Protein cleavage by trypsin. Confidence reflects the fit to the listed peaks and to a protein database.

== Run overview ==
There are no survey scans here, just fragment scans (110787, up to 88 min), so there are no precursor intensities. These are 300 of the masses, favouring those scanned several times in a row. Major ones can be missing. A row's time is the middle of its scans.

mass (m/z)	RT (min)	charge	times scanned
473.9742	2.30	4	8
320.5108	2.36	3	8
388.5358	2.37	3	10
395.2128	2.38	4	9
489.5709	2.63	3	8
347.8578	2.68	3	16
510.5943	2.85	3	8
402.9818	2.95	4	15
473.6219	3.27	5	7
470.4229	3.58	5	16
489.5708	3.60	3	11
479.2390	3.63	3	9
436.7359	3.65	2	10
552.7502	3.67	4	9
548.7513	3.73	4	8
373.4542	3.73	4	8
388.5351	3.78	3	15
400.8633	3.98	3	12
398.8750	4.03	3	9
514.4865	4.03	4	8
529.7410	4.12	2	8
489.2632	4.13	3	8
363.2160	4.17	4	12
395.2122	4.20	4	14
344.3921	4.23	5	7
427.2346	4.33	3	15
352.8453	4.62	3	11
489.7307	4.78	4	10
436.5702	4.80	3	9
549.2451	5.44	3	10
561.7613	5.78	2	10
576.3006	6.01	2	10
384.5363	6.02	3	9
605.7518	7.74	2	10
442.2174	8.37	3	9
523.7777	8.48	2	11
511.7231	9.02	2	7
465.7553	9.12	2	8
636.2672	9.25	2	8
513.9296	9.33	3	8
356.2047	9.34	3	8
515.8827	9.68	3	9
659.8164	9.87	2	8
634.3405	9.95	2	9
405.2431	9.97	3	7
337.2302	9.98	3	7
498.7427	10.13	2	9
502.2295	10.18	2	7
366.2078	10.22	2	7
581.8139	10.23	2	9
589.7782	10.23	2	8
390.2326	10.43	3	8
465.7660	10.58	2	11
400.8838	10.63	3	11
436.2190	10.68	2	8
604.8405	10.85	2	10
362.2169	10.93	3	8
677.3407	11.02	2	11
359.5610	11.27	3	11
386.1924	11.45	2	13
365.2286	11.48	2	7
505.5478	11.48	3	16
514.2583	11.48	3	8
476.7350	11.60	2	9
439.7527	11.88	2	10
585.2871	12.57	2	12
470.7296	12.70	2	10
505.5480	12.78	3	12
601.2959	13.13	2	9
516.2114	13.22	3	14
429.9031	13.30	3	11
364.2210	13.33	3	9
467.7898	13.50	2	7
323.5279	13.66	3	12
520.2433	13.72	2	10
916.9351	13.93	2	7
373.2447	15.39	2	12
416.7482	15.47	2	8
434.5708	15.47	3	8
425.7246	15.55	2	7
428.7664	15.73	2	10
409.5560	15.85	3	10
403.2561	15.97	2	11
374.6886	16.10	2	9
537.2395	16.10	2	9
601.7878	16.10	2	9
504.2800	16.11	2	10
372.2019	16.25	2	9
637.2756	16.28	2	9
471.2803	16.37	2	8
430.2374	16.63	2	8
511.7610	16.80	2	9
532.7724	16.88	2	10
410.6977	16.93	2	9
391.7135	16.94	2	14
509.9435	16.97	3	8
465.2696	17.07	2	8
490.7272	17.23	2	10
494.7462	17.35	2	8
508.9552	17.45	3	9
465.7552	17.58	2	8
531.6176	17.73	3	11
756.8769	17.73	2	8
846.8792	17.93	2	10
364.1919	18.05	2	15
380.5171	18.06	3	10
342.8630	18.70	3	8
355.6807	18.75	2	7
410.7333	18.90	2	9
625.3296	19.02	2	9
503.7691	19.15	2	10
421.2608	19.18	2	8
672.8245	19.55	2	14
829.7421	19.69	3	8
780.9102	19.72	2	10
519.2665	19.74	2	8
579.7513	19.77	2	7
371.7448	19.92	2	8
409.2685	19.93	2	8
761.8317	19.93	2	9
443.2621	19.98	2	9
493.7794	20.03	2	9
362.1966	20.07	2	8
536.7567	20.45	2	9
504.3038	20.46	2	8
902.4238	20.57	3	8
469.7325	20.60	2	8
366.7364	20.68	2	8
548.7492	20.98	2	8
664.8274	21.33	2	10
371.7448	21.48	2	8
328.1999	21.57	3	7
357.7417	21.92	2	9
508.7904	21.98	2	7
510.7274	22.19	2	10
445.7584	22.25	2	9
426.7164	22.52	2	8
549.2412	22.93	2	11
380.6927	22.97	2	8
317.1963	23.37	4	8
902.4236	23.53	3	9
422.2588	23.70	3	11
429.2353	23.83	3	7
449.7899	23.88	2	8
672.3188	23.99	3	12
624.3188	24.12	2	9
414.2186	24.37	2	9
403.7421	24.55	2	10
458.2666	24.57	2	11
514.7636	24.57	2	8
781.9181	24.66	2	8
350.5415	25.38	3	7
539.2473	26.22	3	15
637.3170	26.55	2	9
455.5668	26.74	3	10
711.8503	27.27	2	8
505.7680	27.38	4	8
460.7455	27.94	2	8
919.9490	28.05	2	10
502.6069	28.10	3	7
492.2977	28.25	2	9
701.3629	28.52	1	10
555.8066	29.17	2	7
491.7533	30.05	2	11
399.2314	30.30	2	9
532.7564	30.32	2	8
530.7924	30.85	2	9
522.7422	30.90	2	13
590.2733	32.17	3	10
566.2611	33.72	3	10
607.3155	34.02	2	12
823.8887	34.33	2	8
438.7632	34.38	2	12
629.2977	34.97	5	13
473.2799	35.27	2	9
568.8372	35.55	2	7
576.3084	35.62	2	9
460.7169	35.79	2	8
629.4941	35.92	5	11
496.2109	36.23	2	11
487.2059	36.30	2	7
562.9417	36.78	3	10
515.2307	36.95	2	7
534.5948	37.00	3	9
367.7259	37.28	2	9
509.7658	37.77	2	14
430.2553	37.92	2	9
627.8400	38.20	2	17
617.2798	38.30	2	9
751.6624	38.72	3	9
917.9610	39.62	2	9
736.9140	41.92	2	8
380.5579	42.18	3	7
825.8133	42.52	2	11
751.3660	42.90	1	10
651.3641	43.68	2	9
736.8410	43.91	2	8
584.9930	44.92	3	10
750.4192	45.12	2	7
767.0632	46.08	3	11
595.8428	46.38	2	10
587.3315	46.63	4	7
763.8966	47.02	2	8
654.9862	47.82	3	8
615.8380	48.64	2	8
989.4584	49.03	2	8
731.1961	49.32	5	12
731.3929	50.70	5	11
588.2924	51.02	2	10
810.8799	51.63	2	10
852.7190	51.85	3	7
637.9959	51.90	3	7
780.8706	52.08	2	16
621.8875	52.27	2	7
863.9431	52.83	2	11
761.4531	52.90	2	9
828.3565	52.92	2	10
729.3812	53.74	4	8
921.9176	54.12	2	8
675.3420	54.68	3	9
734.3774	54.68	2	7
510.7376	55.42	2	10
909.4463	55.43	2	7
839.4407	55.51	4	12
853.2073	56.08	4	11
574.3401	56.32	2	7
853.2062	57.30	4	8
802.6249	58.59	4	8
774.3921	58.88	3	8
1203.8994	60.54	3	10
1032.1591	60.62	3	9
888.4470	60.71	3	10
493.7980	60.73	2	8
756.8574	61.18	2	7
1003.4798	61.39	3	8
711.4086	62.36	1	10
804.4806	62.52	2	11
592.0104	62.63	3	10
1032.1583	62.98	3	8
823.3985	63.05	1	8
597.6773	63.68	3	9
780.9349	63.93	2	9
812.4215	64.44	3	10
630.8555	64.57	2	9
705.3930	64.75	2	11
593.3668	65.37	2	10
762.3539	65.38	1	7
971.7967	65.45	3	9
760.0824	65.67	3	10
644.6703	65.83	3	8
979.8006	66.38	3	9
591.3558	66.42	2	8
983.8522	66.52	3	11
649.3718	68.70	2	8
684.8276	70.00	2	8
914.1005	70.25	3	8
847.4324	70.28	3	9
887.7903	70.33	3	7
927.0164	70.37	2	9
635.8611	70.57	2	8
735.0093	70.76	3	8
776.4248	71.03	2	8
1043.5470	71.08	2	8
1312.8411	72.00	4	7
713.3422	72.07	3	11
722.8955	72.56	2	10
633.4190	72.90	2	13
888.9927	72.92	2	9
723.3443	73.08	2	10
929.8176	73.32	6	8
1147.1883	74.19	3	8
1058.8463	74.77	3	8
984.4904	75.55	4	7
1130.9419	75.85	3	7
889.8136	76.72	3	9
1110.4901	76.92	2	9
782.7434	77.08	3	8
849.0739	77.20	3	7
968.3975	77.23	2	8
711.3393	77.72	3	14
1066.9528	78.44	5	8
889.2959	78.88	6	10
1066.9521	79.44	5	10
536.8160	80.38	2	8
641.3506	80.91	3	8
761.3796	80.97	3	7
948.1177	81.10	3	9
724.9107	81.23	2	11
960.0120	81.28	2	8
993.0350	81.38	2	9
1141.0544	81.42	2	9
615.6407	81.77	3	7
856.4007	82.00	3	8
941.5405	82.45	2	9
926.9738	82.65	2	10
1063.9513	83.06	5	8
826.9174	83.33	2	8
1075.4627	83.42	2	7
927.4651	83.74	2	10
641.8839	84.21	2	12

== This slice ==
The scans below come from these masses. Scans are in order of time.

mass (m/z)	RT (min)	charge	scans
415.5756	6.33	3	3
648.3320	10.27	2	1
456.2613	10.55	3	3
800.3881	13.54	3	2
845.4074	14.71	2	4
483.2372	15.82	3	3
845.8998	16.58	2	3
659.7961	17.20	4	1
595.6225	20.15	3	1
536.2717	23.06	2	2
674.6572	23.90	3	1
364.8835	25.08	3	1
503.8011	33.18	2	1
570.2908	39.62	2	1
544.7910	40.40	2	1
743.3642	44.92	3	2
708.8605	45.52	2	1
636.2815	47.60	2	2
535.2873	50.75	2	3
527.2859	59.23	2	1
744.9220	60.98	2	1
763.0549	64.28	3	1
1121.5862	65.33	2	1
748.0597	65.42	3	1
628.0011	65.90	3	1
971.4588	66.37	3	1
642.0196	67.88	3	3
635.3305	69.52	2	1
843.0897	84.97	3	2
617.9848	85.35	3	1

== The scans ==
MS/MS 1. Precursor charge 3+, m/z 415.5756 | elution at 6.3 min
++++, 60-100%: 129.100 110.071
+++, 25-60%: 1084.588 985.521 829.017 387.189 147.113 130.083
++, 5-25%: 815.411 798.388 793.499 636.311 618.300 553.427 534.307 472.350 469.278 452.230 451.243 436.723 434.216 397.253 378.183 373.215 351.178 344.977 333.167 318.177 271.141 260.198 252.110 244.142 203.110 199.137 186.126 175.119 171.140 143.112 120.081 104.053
What it could be:
* HNVTPSHVLLK: secure, 99%
Marked peaks: H immonium at 110.071; b7^2 at 387.189; b9 at 985.521; y1 at 147.113; b8^2 at 436.723; b6 at 636.311; b4 at 452.230; b2 at 252.110; b7-H2O^2 at 378.183; y7 at 793.499; b3 at 351.178; b6-H2O at 618.300; b4-H2O at 434.216; y2 at 260.198; y4 at 472.350; y7^2 at 397.253; b3-H2O at 333.167; PSHVL internal at 534.307

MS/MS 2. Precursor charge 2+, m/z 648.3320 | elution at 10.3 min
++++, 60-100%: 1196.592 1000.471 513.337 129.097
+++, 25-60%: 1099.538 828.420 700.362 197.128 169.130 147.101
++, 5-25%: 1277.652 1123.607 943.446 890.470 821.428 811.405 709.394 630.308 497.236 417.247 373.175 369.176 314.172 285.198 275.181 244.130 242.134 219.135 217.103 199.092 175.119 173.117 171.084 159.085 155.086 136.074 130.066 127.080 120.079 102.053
What it could be:
* VPVGDQPADIER: secure, 99%
Marked peaks: y9 at 1000.471; y11 at 1196.592; y6 at 700.362; y10 at 1099.538; b2 at 197.128; y7 at 828.420; y8 at 943.446; y1 at 175.119; PVGD internal at 369.176; PVGDQ internal at 497.236; y3 at 417.247

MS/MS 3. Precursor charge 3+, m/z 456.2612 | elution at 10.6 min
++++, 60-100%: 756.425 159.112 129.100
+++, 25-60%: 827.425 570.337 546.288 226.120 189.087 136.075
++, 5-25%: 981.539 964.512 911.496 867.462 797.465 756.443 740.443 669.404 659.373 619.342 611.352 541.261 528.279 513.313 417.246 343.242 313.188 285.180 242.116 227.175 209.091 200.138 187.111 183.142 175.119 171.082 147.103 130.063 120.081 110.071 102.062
What it could be:
* SVAKPQPIELER: secure, 99%
Marked peaks: a2 at 159.112; y6 at 756.425; y4 at 546.288; PQ internal at 226.120; y1 at 175.119; b2 at 187.111; b6 at 611.352; y5 at 659.373; y8 at 981.539; y3 at 417.246; AK internal at 200.138; y8-NH3 at 964.512; y4-H2O at 528.279; y7-NH3 at 867.462

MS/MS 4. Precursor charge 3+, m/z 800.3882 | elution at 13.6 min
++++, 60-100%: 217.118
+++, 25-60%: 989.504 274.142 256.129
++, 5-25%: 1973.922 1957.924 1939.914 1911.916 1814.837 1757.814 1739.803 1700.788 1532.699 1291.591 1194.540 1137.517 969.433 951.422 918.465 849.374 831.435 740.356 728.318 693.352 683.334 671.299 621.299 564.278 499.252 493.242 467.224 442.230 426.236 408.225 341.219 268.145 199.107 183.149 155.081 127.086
What it could be: unknown

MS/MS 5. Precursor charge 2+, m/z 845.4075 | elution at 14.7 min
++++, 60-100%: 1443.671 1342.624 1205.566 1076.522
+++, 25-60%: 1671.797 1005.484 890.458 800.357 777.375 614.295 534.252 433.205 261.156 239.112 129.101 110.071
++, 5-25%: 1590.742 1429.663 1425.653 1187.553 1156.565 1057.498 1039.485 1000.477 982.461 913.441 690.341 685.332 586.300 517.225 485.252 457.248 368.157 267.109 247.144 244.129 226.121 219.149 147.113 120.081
What it could be:
* VFTHEADLSGVTGDNK: secure, 99%
Marked peaks: y13 at 1342.624; y11 at 1076.522; y12 at 1205.566; y14 at 1443.671; y5 at 534.252; y2 at 261.156; H immonium at 110.071; b5 at 614.295; y1-H2O at 129.101; b7 at 800.357; y8 at 777.375; y9 at 890.458; y10 at 1005.484; TH internal at 239.112; y4 at 433.205; b10 at 1057.498; b11 at 1156.565; y7 at 690.341; b8 at 913.441; y15 at 1590.742; a2 at 219.149; b4 at 485.252; b2 at 247.144; b6 at 685.332; THE internal at 368.157; y12-H2O at 1187.553; b10-H2O at 1039.485; y1 at 147.113; HE internal at 267.109; a5 at 586.300; b14 at 1429.663; y14-H2O at 1425.653; F immonium at 120.081; b9 at 1000.477; y2-NH3 at 244.129; y5-NH3 at 517.225; b9-H2O at 982.461

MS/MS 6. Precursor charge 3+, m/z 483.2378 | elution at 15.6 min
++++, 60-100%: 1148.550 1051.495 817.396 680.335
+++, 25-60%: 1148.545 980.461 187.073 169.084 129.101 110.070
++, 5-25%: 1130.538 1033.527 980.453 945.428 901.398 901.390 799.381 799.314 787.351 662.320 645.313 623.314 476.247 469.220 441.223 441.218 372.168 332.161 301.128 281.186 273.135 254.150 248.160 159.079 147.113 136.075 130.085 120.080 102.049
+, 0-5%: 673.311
What it could be:
* EGIPAYHGFGGNTK: secure, 99%
Marked peaks: y11 at 1148.550; y8 at 817.396; y7 at 680.335; y10 at 1051.495; y9 at 980.461; y1-H2O at 129.101; H immonium at 110.070; b2 at 187.073; y5 at 476.247; PAYH internal at 469.220; y6 at 623.314; y11-H2O at 1130.538; Y immonium at 136.075; y1 at 147.113; F immonium at 120.080; y2 at 248.160; y7-NH3^2 at 332.161; YH internal at 301.128; y1-NH3 at 130.085; AYH internal at 372.168; y7-H2O at 662.320; YH-CO internal at 273.135; y8-H2O at 799.381; a2 at 159.079; PAYHGF internal at 673.311

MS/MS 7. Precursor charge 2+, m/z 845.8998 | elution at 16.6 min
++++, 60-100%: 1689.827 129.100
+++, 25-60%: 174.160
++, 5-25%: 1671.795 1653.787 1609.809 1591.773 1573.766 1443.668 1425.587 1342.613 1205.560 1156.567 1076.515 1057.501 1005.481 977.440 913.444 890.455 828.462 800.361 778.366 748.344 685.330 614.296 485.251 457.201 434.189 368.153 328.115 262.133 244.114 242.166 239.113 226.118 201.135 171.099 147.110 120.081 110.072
What it could be:
* VFTHEADLSGVTGDNK via the M+1 peak: probable, 85%
Marked peaks: y13 at 1342.613; y11 at 1076.515; H immonium at 110.072; y1 at 147.110; y12 at 1205.560; b5 at 614.296; b7 at 800.361; y14 at 1443.668; y10 at 1005.481; y9 at 890.455; F immonium at 120.081; b11 at 1156.567; b8 at 913.444; b6 at 685.330; b10 at 1057.501; b4 at 485.251; THE internal at 368.153

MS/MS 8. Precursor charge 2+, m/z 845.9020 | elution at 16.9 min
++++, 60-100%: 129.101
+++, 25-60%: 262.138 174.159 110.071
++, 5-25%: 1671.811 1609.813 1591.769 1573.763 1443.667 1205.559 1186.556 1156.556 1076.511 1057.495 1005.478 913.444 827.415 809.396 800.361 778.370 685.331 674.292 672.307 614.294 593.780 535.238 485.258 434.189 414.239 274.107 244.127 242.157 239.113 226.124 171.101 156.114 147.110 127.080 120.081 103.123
Compared with scan 5, the neutral mass is about 0.99 Da heavier. The peaks in common include that scan's b4, b5, b6, b7, b8, b10, b11 and y1. Shifted by that mass: scan 5's y2 to 262.138, y4 to 434.189, y5 to 535.238, y8 to 778.370.
What it could be:
* VFTHEADLSGVTGDN(deam)K: secure, 99%
Marked peaks: y1-H2O at 129.101; H immonium at 110.071; y2 at 262.138; y1 at 147.110; b7 at 800.361; y13^2 at 672.307; b5 at 614.294; y5 at 535.238; y8 at 778.370; b11 at 1156.556; b8 at 913.444; y4 at 434.189; F immonium at 120.081; b6 at 685.331; y7-NH3 at 674.292; b10 at 1057.495; b4 at 485.258

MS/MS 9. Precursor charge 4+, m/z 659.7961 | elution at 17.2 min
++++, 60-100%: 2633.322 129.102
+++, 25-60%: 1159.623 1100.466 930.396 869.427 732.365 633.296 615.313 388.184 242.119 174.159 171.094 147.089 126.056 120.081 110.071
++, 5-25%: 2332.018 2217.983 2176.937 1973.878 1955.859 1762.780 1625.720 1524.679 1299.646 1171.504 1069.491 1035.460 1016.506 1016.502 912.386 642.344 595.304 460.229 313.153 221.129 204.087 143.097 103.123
What it could be: unidentified

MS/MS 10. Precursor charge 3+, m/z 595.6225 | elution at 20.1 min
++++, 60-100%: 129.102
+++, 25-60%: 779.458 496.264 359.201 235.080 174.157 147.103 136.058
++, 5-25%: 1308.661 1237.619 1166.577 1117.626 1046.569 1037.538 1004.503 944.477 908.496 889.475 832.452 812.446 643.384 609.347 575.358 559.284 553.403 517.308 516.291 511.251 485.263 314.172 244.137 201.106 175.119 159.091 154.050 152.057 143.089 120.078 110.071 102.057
What it could be:
* SM(ox)IEAAEEEGLIHPSR: probable, 90%
* SM(ox)IEAAEEEGIIHPSR: outside chance, 5%
Leucine and isoleucine cannot be told apart here.
Marked peaks (top candidate): y3 at 359.201; y4 at 496.264; y7 at 779.458; y12 at 1308.661; H immonium at 110.071; y5 at 609.347; y8 at 908.496; y9 at 1037.538; y10 at 1166.577; y1 at 175.119; IEA internal at 314.172; y11 at 1237.619

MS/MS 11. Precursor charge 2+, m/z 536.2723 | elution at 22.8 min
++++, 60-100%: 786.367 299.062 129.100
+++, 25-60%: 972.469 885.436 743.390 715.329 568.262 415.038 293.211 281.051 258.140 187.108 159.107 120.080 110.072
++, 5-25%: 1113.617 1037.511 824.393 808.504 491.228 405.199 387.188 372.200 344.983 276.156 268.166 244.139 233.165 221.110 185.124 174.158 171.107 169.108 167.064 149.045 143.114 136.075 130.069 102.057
What it could be:
* VSVAFYEEK: secure, 99%
Marked peaks: y6 at 786.367; b2 at 187.108; y8 at 972.469; F immonium at 120.080; y5 at 715.329; y7 at 885.436; y4 at 568.262; Y immonium at 136.075; b3-H2O at 268.166; y3-H2O at 387.188; y3 at 405.199; y2 at 276.156

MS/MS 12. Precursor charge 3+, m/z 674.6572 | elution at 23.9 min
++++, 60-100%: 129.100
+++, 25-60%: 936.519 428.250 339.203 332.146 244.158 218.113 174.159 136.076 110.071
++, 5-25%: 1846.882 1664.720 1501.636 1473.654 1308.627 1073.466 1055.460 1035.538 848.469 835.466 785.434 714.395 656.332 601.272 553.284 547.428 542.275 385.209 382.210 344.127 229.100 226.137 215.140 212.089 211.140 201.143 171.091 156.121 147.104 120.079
What it could be:
* NNSFHISGESYAGHYLPK via the M+1 peak: probable, 90%
Marked peaks: Y immonium at 136.076; H immonium at 110.071; y7 at 785.434; y6 at 714.395; b10 at 1073.466; F immonium at 120.079; b14 at 1501.636; b15 at 1664.720; b10-H2O at 1055.460; a14 at 1473.654; y12 at 1308.627; y9 at 1035.538

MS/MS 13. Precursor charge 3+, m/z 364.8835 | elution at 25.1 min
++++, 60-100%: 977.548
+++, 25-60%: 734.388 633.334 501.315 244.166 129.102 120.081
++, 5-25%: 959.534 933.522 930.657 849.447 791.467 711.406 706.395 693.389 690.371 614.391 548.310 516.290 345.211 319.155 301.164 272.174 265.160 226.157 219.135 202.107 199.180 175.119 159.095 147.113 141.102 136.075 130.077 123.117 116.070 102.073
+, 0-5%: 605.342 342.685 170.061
What it could be: no confident match

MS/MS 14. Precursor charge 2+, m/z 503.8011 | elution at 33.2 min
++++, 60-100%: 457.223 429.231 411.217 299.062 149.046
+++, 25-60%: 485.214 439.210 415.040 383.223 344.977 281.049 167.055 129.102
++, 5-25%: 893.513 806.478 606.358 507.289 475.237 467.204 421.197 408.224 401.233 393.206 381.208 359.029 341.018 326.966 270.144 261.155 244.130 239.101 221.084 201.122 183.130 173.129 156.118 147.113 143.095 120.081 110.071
What it could be:
* ISSIVVFNK: secure, 99%
Marked peaks: y1-H2O at 129.102; b4-H2O at 383.223; F immonium at 120.081; a2 at 173.129; y8 at 893.513; y3 at 408.224; y5 at 606.358; y7 at 806.478; y4 at 507.289; b2 at 201.122; y2-NH3 at 244.130; y2 at 261.155; y1 at 147.113; b3-H2O at 270.144; b4 at 401.233

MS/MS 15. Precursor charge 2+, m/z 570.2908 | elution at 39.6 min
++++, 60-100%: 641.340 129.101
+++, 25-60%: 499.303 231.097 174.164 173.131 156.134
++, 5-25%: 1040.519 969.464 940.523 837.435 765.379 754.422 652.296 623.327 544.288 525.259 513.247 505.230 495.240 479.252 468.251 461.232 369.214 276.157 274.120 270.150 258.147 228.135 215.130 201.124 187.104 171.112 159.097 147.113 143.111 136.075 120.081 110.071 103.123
What it could be:
* VAGFLFNDEK: secure, 99%
Marked peaks: F immonium at 120.081; y8 at 969.464; y6 at 765.379; y5 at 652.296; b2 at 171.112; y9 at 1040.519; y1 at 147.113; y4 at 505.230; y2-H2O at 258.147; y2 at 276.157; b3 at 228.135

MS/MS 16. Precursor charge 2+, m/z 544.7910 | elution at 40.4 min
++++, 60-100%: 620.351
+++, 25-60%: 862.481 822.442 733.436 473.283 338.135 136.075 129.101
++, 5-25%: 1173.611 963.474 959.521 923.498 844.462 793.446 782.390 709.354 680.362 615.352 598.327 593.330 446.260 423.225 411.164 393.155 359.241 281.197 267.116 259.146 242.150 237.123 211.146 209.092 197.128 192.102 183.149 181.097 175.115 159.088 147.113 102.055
What it could be:
* EPEIFNAIR: secure, 99%
Marked peaks: y5 at 620.351; y4 at 473.283; b3-H2O at 338.135; y6 at 733.436; y7 at 862.481; a1 at 102.055; b2-H2O at 209.092; y7-NH3^2 at 423.225; y7-H2O at 844.462; y3 at 359.241
Likely interfering peptide: M(ox)FLSFPTTK, charge 2, m/z 544.28; its peaks: y1 at 147.113; y4 at 446.260; y5 at 593.330; y6 at 680.362; y7 at 793.446

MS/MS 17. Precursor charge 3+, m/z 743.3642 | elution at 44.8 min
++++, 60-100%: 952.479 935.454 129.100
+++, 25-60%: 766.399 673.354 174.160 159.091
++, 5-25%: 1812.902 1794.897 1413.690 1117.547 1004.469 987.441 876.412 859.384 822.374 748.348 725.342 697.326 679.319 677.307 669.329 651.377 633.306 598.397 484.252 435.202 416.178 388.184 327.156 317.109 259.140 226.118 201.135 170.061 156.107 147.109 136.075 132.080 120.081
What it could be:
* SDNVPQTLQQLQQAASNEEK: probable, 90%
Marked peaks: b3 at 317.109; y7 at 748.348; y6 at 677.307; y16 at 1812.902; y8 at 876.412; a4 at 388.184; y9 at 1004.469; y16-H2O at 1794.897; b4 at 416.178; y8-NH3 at 859.384; y9-NH3 at 987.441; y10 at 1117.547

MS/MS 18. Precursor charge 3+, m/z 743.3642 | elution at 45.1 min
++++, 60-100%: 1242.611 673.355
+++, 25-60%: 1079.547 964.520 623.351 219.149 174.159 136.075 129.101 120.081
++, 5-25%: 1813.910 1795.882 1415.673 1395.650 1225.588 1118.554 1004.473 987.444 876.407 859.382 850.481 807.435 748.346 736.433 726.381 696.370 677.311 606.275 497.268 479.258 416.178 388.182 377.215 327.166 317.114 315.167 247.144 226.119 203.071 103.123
Same precursor as scan 17 and at about the same time. Recurring here: that scan's b4, y6, y7, y8 and y9.
What it could be:
* SDNVPQTLQQLQQAASNEEK: probable, 90%
Marked peaks: y1-H2O at 129.101; y7 at 748.346; y6 at 677.311; y8 at 876.407; a4 at 388.182; y5 at 606.275; y16-NH3 at 1795.882; y9-NH3 at 987.444; y8-NH3 at 859.382; y9 at 1004.473; b4 at 416.178

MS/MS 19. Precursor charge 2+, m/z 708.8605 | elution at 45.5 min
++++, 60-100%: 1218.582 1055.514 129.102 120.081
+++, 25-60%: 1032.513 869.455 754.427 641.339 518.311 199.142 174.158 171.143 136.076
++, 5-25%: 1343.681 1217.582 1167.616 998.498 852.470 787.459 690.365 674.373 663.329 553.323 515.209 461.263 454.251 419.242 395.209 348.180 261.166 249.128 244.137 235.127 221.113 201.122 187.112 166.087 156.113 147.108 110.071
What it could be:
* VVYGEDIFVGYR: secure, 99%
Marked peaks: y10 at 1218.582; F immonium at 120.081; y9 at 1055.514; Y immonium at 136.076; y7 at 869.455; b2 at 199.142; y5 at 641.339; y6 at 754.427; y8 at 998.498; y3 at 395.209

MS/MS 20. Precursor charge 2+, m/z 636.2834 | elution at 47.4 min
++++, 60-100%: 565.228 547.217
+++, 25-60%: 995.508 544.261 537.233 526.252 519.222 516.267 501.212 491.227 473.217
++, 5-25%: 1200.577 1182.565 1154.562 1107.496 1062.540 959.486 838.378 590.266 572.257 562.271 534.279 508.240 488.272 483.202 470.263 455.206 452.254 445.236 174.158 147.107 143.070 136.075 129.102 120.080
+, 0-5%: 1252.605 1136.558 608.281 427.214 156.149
What it could be: no confident match

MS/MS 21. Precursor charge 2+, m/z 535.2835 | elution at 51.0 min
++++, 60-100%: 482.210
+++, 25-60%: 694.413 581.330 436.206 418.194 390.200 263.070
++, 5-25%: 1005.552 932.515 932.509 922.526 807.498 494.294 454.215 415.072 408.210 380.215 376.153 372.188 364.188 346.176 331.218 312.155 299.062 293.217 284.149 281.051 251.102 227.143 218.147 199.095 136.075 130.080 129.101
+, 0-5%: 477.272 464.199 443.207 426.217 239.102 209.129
What it could be:
* M(ox)DLLSYLAK: secure, 99%
Marked peaks: y6 at 694.413; y5 at 581.330; b2 at 263.070; b3 at 376.153; y2 at 218.147; y7 at 807.498; y1-H2O at 129.101; LSY internal at 364.188; y8 at 922.526; y4 at 494.294; Y immonium at 136.075; b3-CH4SO at 312.155; LSY-H2O internal at 346.176; y4-NH3 at 477.272

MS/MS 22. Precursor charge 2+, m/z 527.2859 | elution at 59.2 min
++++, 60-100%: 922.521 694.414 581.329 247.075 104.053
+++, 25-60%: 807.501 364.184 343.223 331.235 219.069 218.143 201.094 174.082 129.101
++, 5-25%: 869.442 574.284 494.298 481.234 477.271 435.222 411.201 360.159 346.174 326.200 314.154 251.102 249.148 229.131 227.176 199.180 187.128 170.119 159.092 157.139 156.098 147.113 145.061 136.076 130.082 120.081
Compared with scan 21, the neutral mass is about 16.00 Da lighter. Shared peaks include that scan's y4, y5, y6, y7 and y8. Moved by the same mass: that scan's b2 to 247.075, b3 to 360.159.
What it could be:
* MDLLSYLAK: secure, 99%
Marked peaks: M immonium at 104.053; b2 at 247.075; y5 at 581.329; y6 at 694.414; y8 at 922.521; y7 at 807.501; y1-H2O at 129.101; y3 at 331.235; b3 at 360.159; y1 at 147.113; Y immonium at 136.076; y4 at 494.298; SYLA internal at 435.222; SY internal at 251.102; y4-NH3 at 477.271; LL-CO internal at 199.180; LL internal at 227.176

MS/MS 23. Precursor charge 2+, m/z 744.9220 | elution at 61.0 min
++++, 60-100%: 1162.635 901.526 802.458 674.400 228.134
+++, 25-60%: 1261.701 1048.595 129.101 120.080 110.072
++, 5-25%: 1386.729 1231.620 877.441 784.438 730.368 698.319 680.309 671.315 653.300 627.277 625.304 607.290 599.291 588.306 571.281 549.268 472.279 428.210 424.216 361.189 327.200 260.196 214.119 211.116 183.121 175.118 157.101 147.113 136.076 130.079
What it could be:
* LNVNFVQPLFAAR: secure, 99%
Marked peaks: y6 at 674.400; y10 at 1162.635; y8 at 901.526; y7 at 802.458; b2 at 228.134; y9 at 1048.595; F immonium at 120.080; y11 at 1261.701; b5 at 588.306; NV internal at 214.119; VNF internal at 361.189; b5-NH3 at 571.281; b3 at 327.200; y1 at 175.118; b4-NH3 at 424.216

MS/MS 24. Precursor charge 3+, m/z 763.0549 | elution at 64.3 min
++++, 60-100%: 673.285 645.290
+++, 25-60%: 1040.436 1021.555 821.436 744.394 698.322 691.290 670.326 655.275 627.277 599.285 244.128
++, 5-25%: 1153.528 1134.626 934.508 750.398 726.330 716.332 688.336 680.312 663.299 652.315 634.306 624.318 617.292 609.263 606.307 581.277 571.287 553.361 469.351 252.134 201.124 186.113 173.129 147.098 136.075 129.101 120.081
What it could be:
* NKEEFYNDLISIANTTLSSK: probable, 90%
Marked peaks: y10 at 1021.555; b8 at 1040.436; y8 at 821.436; F immonium at 120.081; b9 at 1153.528; Y immonium at 136.075; y7 at 750.398; y1-H2O at 129.101; y11 at 1134.626; y9 at 934.508

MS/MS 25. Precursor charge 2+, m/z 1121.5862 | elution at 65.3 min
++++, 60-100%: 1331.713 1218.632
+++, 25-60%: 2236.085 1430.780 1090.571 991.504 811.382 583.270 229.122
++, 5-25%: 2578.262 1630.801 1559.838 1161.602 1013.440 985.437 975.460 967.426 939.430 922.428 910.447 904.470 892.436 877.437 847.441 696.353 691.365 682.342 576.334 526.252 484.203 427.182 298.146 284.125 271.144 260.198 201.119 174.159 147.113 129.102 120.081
What it could be:
* DLVGPEAEVIGAVSGGVDSTVAAK via the M+1 peak: secure, 98%
Marked peaks: y14 at 1218.632; y15 at 1331.713; y11 at 991.504; y12 at 1090.571; y16 at 1430.780; b8 at 811.382; b9 at 910.447; y10 at 904.470; y13 at 1161.602; y1-H2O at 129.102; b7 at 682.342; y7 at 691.365; GPE internal at 284.125; y6 at 576.334; PEAE internal at 427.182; y17 at 1559.838; y1 at 147.113; y9 at 847.441; b9-H2O at 892.436; PEAEV internal at 526.252

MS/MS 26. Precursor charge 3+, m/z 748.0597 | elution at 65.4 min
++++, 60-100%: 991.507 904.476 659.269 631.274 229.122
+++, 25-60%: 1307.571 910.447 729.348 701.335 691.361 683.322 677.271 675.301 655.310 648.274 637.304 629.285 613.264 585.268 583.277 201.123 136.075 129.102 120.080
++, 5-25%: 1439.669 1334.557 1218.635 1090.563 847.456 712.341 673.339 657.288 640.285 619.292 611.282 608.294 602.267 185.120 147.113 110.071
What it could be:
* DLVGPEAEVIGAVSGGVDSTVAAK via the M+1 peak: probable, 90%
Marked peaks: y11 at 991.507; b2 at 229.122; y10 at 904.476; a2 at 201.123; y7 at 691.361; y1-H2O at 129.102; b9 at 910.447; y9 at 847.456; y14 at 1218.635; y12 at 1090.563; y1 at 147.113

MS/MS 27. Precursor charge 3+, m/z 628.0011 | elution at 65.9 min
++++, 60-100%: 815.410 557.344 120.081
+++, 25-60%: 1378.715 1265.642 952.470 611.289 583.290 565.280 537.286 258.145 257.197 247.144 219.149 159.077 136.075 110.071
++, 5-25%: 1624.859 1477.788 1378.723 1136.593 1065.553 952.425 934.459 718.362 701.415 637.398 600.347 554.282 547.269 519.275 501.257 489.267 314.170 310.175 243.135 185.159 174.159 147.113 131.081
What it could be:
* TGVFVIEALHPFNFYK: secure, 99%
Marked peaks: y6 at 815.410; F immonium at 120.081; Y immonium at 136.075; b2 at 159.077; y11 at 1378.715; y10 at 1265.642; b3 at 258.145; y7 at 952.470; VF internal at 247.144; VF-CO internal at 219.149; H immonium at 110.071; y13 at 1624.859; y9 at 1136.593; y1 at 147.113; y12 at 1477.788; y8 at 1065.553; IE internal at 243.135; IEA internal at 314.170; a2 at 131.081; y2 at 310.175; y5 at 718.362

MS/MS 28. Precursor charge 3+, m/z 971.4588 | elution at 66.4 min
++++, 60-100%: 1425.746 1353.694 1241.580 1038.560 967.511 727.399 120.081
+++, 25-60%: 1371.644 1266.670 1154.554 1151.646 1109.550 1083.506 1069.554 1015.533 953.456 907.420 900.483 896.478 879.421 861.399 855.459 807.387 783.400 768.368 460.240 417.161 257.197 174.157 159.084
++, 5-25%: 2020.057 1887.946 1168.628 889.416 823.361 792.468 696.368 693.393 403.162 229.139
What it could be:
* EYQVSDDGVNFDNFLVVDGAPVAPESK via the M+1 peak: uncertain, 55%
Marked peaks: F immonium at 120.081; y7 at 727.399; y4 at 460.240; VSDD internal at 417.161; y11 at 1069.554; y10-NH3 at 953.456; y9 at 855.459; y12 at 1168.628; b3-H2O at 403.162

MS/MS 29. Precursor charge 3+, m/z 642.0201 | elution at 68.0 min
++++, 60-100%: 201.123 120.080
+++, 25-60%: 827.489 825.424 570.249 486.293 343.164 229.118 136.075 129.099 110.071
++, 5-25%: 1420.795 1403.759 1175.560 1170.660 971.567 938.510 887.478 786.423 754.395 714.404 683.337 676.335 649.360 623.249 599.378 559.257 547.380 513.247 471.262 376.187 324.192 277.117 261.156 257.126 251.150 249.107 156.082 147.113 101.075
What it could be:
* DLFQHLALVTHQFLNK: secure, 99%
Marked peaks: F immonium at 120.080; a2 at 201.123; H immonium at 110.071; b2 at 229.118; b7 at 825.424; y7 at 887.478; b8 at 938.510; b6 at 754.395; y1 at 147.113; y2 at 261.156; b12 at 1403.759; y10 at 1170.660; y6 at 786.423; y12 at 1420.795; b3 at 376.187; y5 at 649.360; HL internal at 251.150

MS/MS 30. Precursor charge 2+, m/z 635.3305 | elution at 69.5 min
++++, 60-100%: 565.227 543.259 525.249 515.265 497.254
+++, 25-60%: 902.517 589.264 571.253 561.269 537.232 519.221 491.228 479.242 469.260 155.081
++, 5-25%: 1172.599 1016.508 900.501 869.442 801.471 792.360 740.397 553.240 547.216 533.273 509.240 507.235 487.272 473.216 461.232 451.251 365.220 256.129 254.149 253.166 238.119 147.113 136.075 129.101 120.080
What it could be:
* PGVFEFDIFAK: secure, 99%
Marked peaks: b2 at 155.081; y8 at 1016.508; F immonium at 120.080; y10 at 1172.599; y1-H2O at 129.101; b3 at 254.149; y1 at 147.113; y7 at 869.442; y6 at 740.397; b7 at 792.360; y3 at 365.220

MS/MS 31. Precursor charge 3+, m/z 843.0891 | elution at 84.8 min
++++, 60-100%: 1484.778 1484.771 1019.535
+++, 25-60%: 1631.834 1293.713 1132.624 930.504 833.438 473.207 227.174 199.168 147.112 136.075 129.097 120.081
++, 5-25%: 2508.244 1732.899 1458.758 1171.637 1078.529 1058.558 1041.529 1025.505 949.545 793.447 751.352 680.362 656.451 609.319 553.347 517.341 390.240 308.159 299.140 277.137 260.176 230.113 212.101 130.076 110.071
What it could be:
* QTLM(ox)FSATFPSEIQHLASDFLK: secure, 99%
Marked peaks: y13 at 1484.771; F immonium at 120.081; y14 at 1631.834; y8 at 930.504; y1 at 147.112; b4-NH3 at 473.207; b2 at 230.113; y9 at 1058.558; y3-NH3 at 390.240; y7 at 793.447; y6 at 680.362; b2-H2O at 212.101; y15 at 1732.899; H immonium at 110.071; y5 at 609.319; y10 at 1171.637; y9-NH3 at 1041.529

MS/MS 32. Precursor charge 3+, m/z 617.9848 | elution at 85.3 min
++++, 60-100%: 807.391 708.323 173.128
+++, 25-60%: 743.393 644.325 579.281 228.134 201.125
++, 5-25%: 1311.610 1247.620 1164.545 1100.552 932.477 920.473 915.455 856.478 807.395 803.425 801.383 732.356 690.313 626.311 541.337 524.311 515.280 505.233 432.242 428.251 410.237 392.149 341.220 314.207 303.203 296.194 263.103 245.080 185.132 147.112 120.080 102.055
What it could be:
* SILNIFDEIVEM(ox)EGVK: secure, 99%
Marked peaks: y7 at 807.391; a2 at 173.128; y6 at 708.323; y7-CH4SO at 743.393; LN internal at 228.134; b2 at 201.125; y6-CH4SO at 644.325; y5 at 579.281; F immonium at 120.080; b4 at 428.251; y10 at 1164.545; b5 at 541.337; E immonium at 102.055; y4 at 432.242; y8 at 920.473; y1 at 147.112; y3 at 303.203; ILN internal at 341.220; b8 at 932.477; y6-H2O at 690.313; y11 at 1311.610; y5-CH4SO at 515.280; y8-CH4SO at 856.478; b5-NH3 at 524.311; b8-NH3 at 915.455; b3 at 314.207; IFDE internal at 505.233; y11-CH4SO at 1247.620; FD internal at 263.103; b4-H2O at 410.237; b7 at 803.425; y10-CH4SO at 1100.552; b3-H2O at 296.194

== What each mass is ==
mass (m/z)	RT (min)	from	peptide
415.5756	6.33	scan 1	HNVTPSHVLLK
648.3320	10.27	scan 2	VPVGDQPADIER
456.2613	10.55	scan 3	SVAKPQPIELER
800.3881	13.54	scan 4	unlabelled
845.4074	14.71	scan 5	VFTHEADLSGVTGDNK
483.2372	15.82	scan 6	EGIPAYHGFGGNTK
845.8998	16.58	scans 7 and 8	VFTHEADLSGVTGDN(deam)K
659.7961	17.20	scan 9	unlabelled
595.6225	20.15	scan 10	SM(ox)IEAAEEEGLIHPSR
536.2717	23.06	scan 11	VSVAFYEEK
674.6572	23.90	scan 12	NNSFHISGESYAGHYLPK via the M+1 peak
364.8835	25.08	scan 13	unlabelled
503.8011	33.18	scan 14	ISSIVVFNK
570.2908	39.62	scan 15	VAGFLFNDEK
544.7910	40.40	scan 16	EPEIFNAIR
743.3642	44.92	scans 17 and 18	SDNVPQTLQQLQQAASNEEK
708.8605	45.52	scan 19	VVYGEDIFVGYR
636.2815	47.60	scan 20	unlabelled
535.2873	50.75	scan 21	M(ox)DLLSYLAK
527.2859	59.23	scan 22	MDLLSYLAK
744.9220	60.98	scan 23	LNVNFVQPLFAAR
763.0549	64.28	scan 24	NKEEFYNDLISIANTTLSSK
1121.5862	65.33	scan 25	DLVGPEAEVIGAVSGGVDSTVAAK via the M+1 peak
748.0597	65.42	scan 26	DLVGPEAEVIGAVSGGVDSTVAAK via the M+1 peak
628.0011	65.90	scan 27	TGVFVIEALHPFNFYK
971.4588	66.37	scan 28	EYQVSDDGVNFDNFLVVDGAPVAPESK via the M+1 peak (uncertain)
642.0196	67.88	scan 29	DLFQHLALVTHQFLNK
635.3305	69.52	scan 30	PGVFEFDIFAK
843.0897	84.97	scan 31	QTLM(ox)FSATFPSEIQHLASDFLK
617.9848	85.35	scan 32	SILNIFDEIVEM(ox)EGVK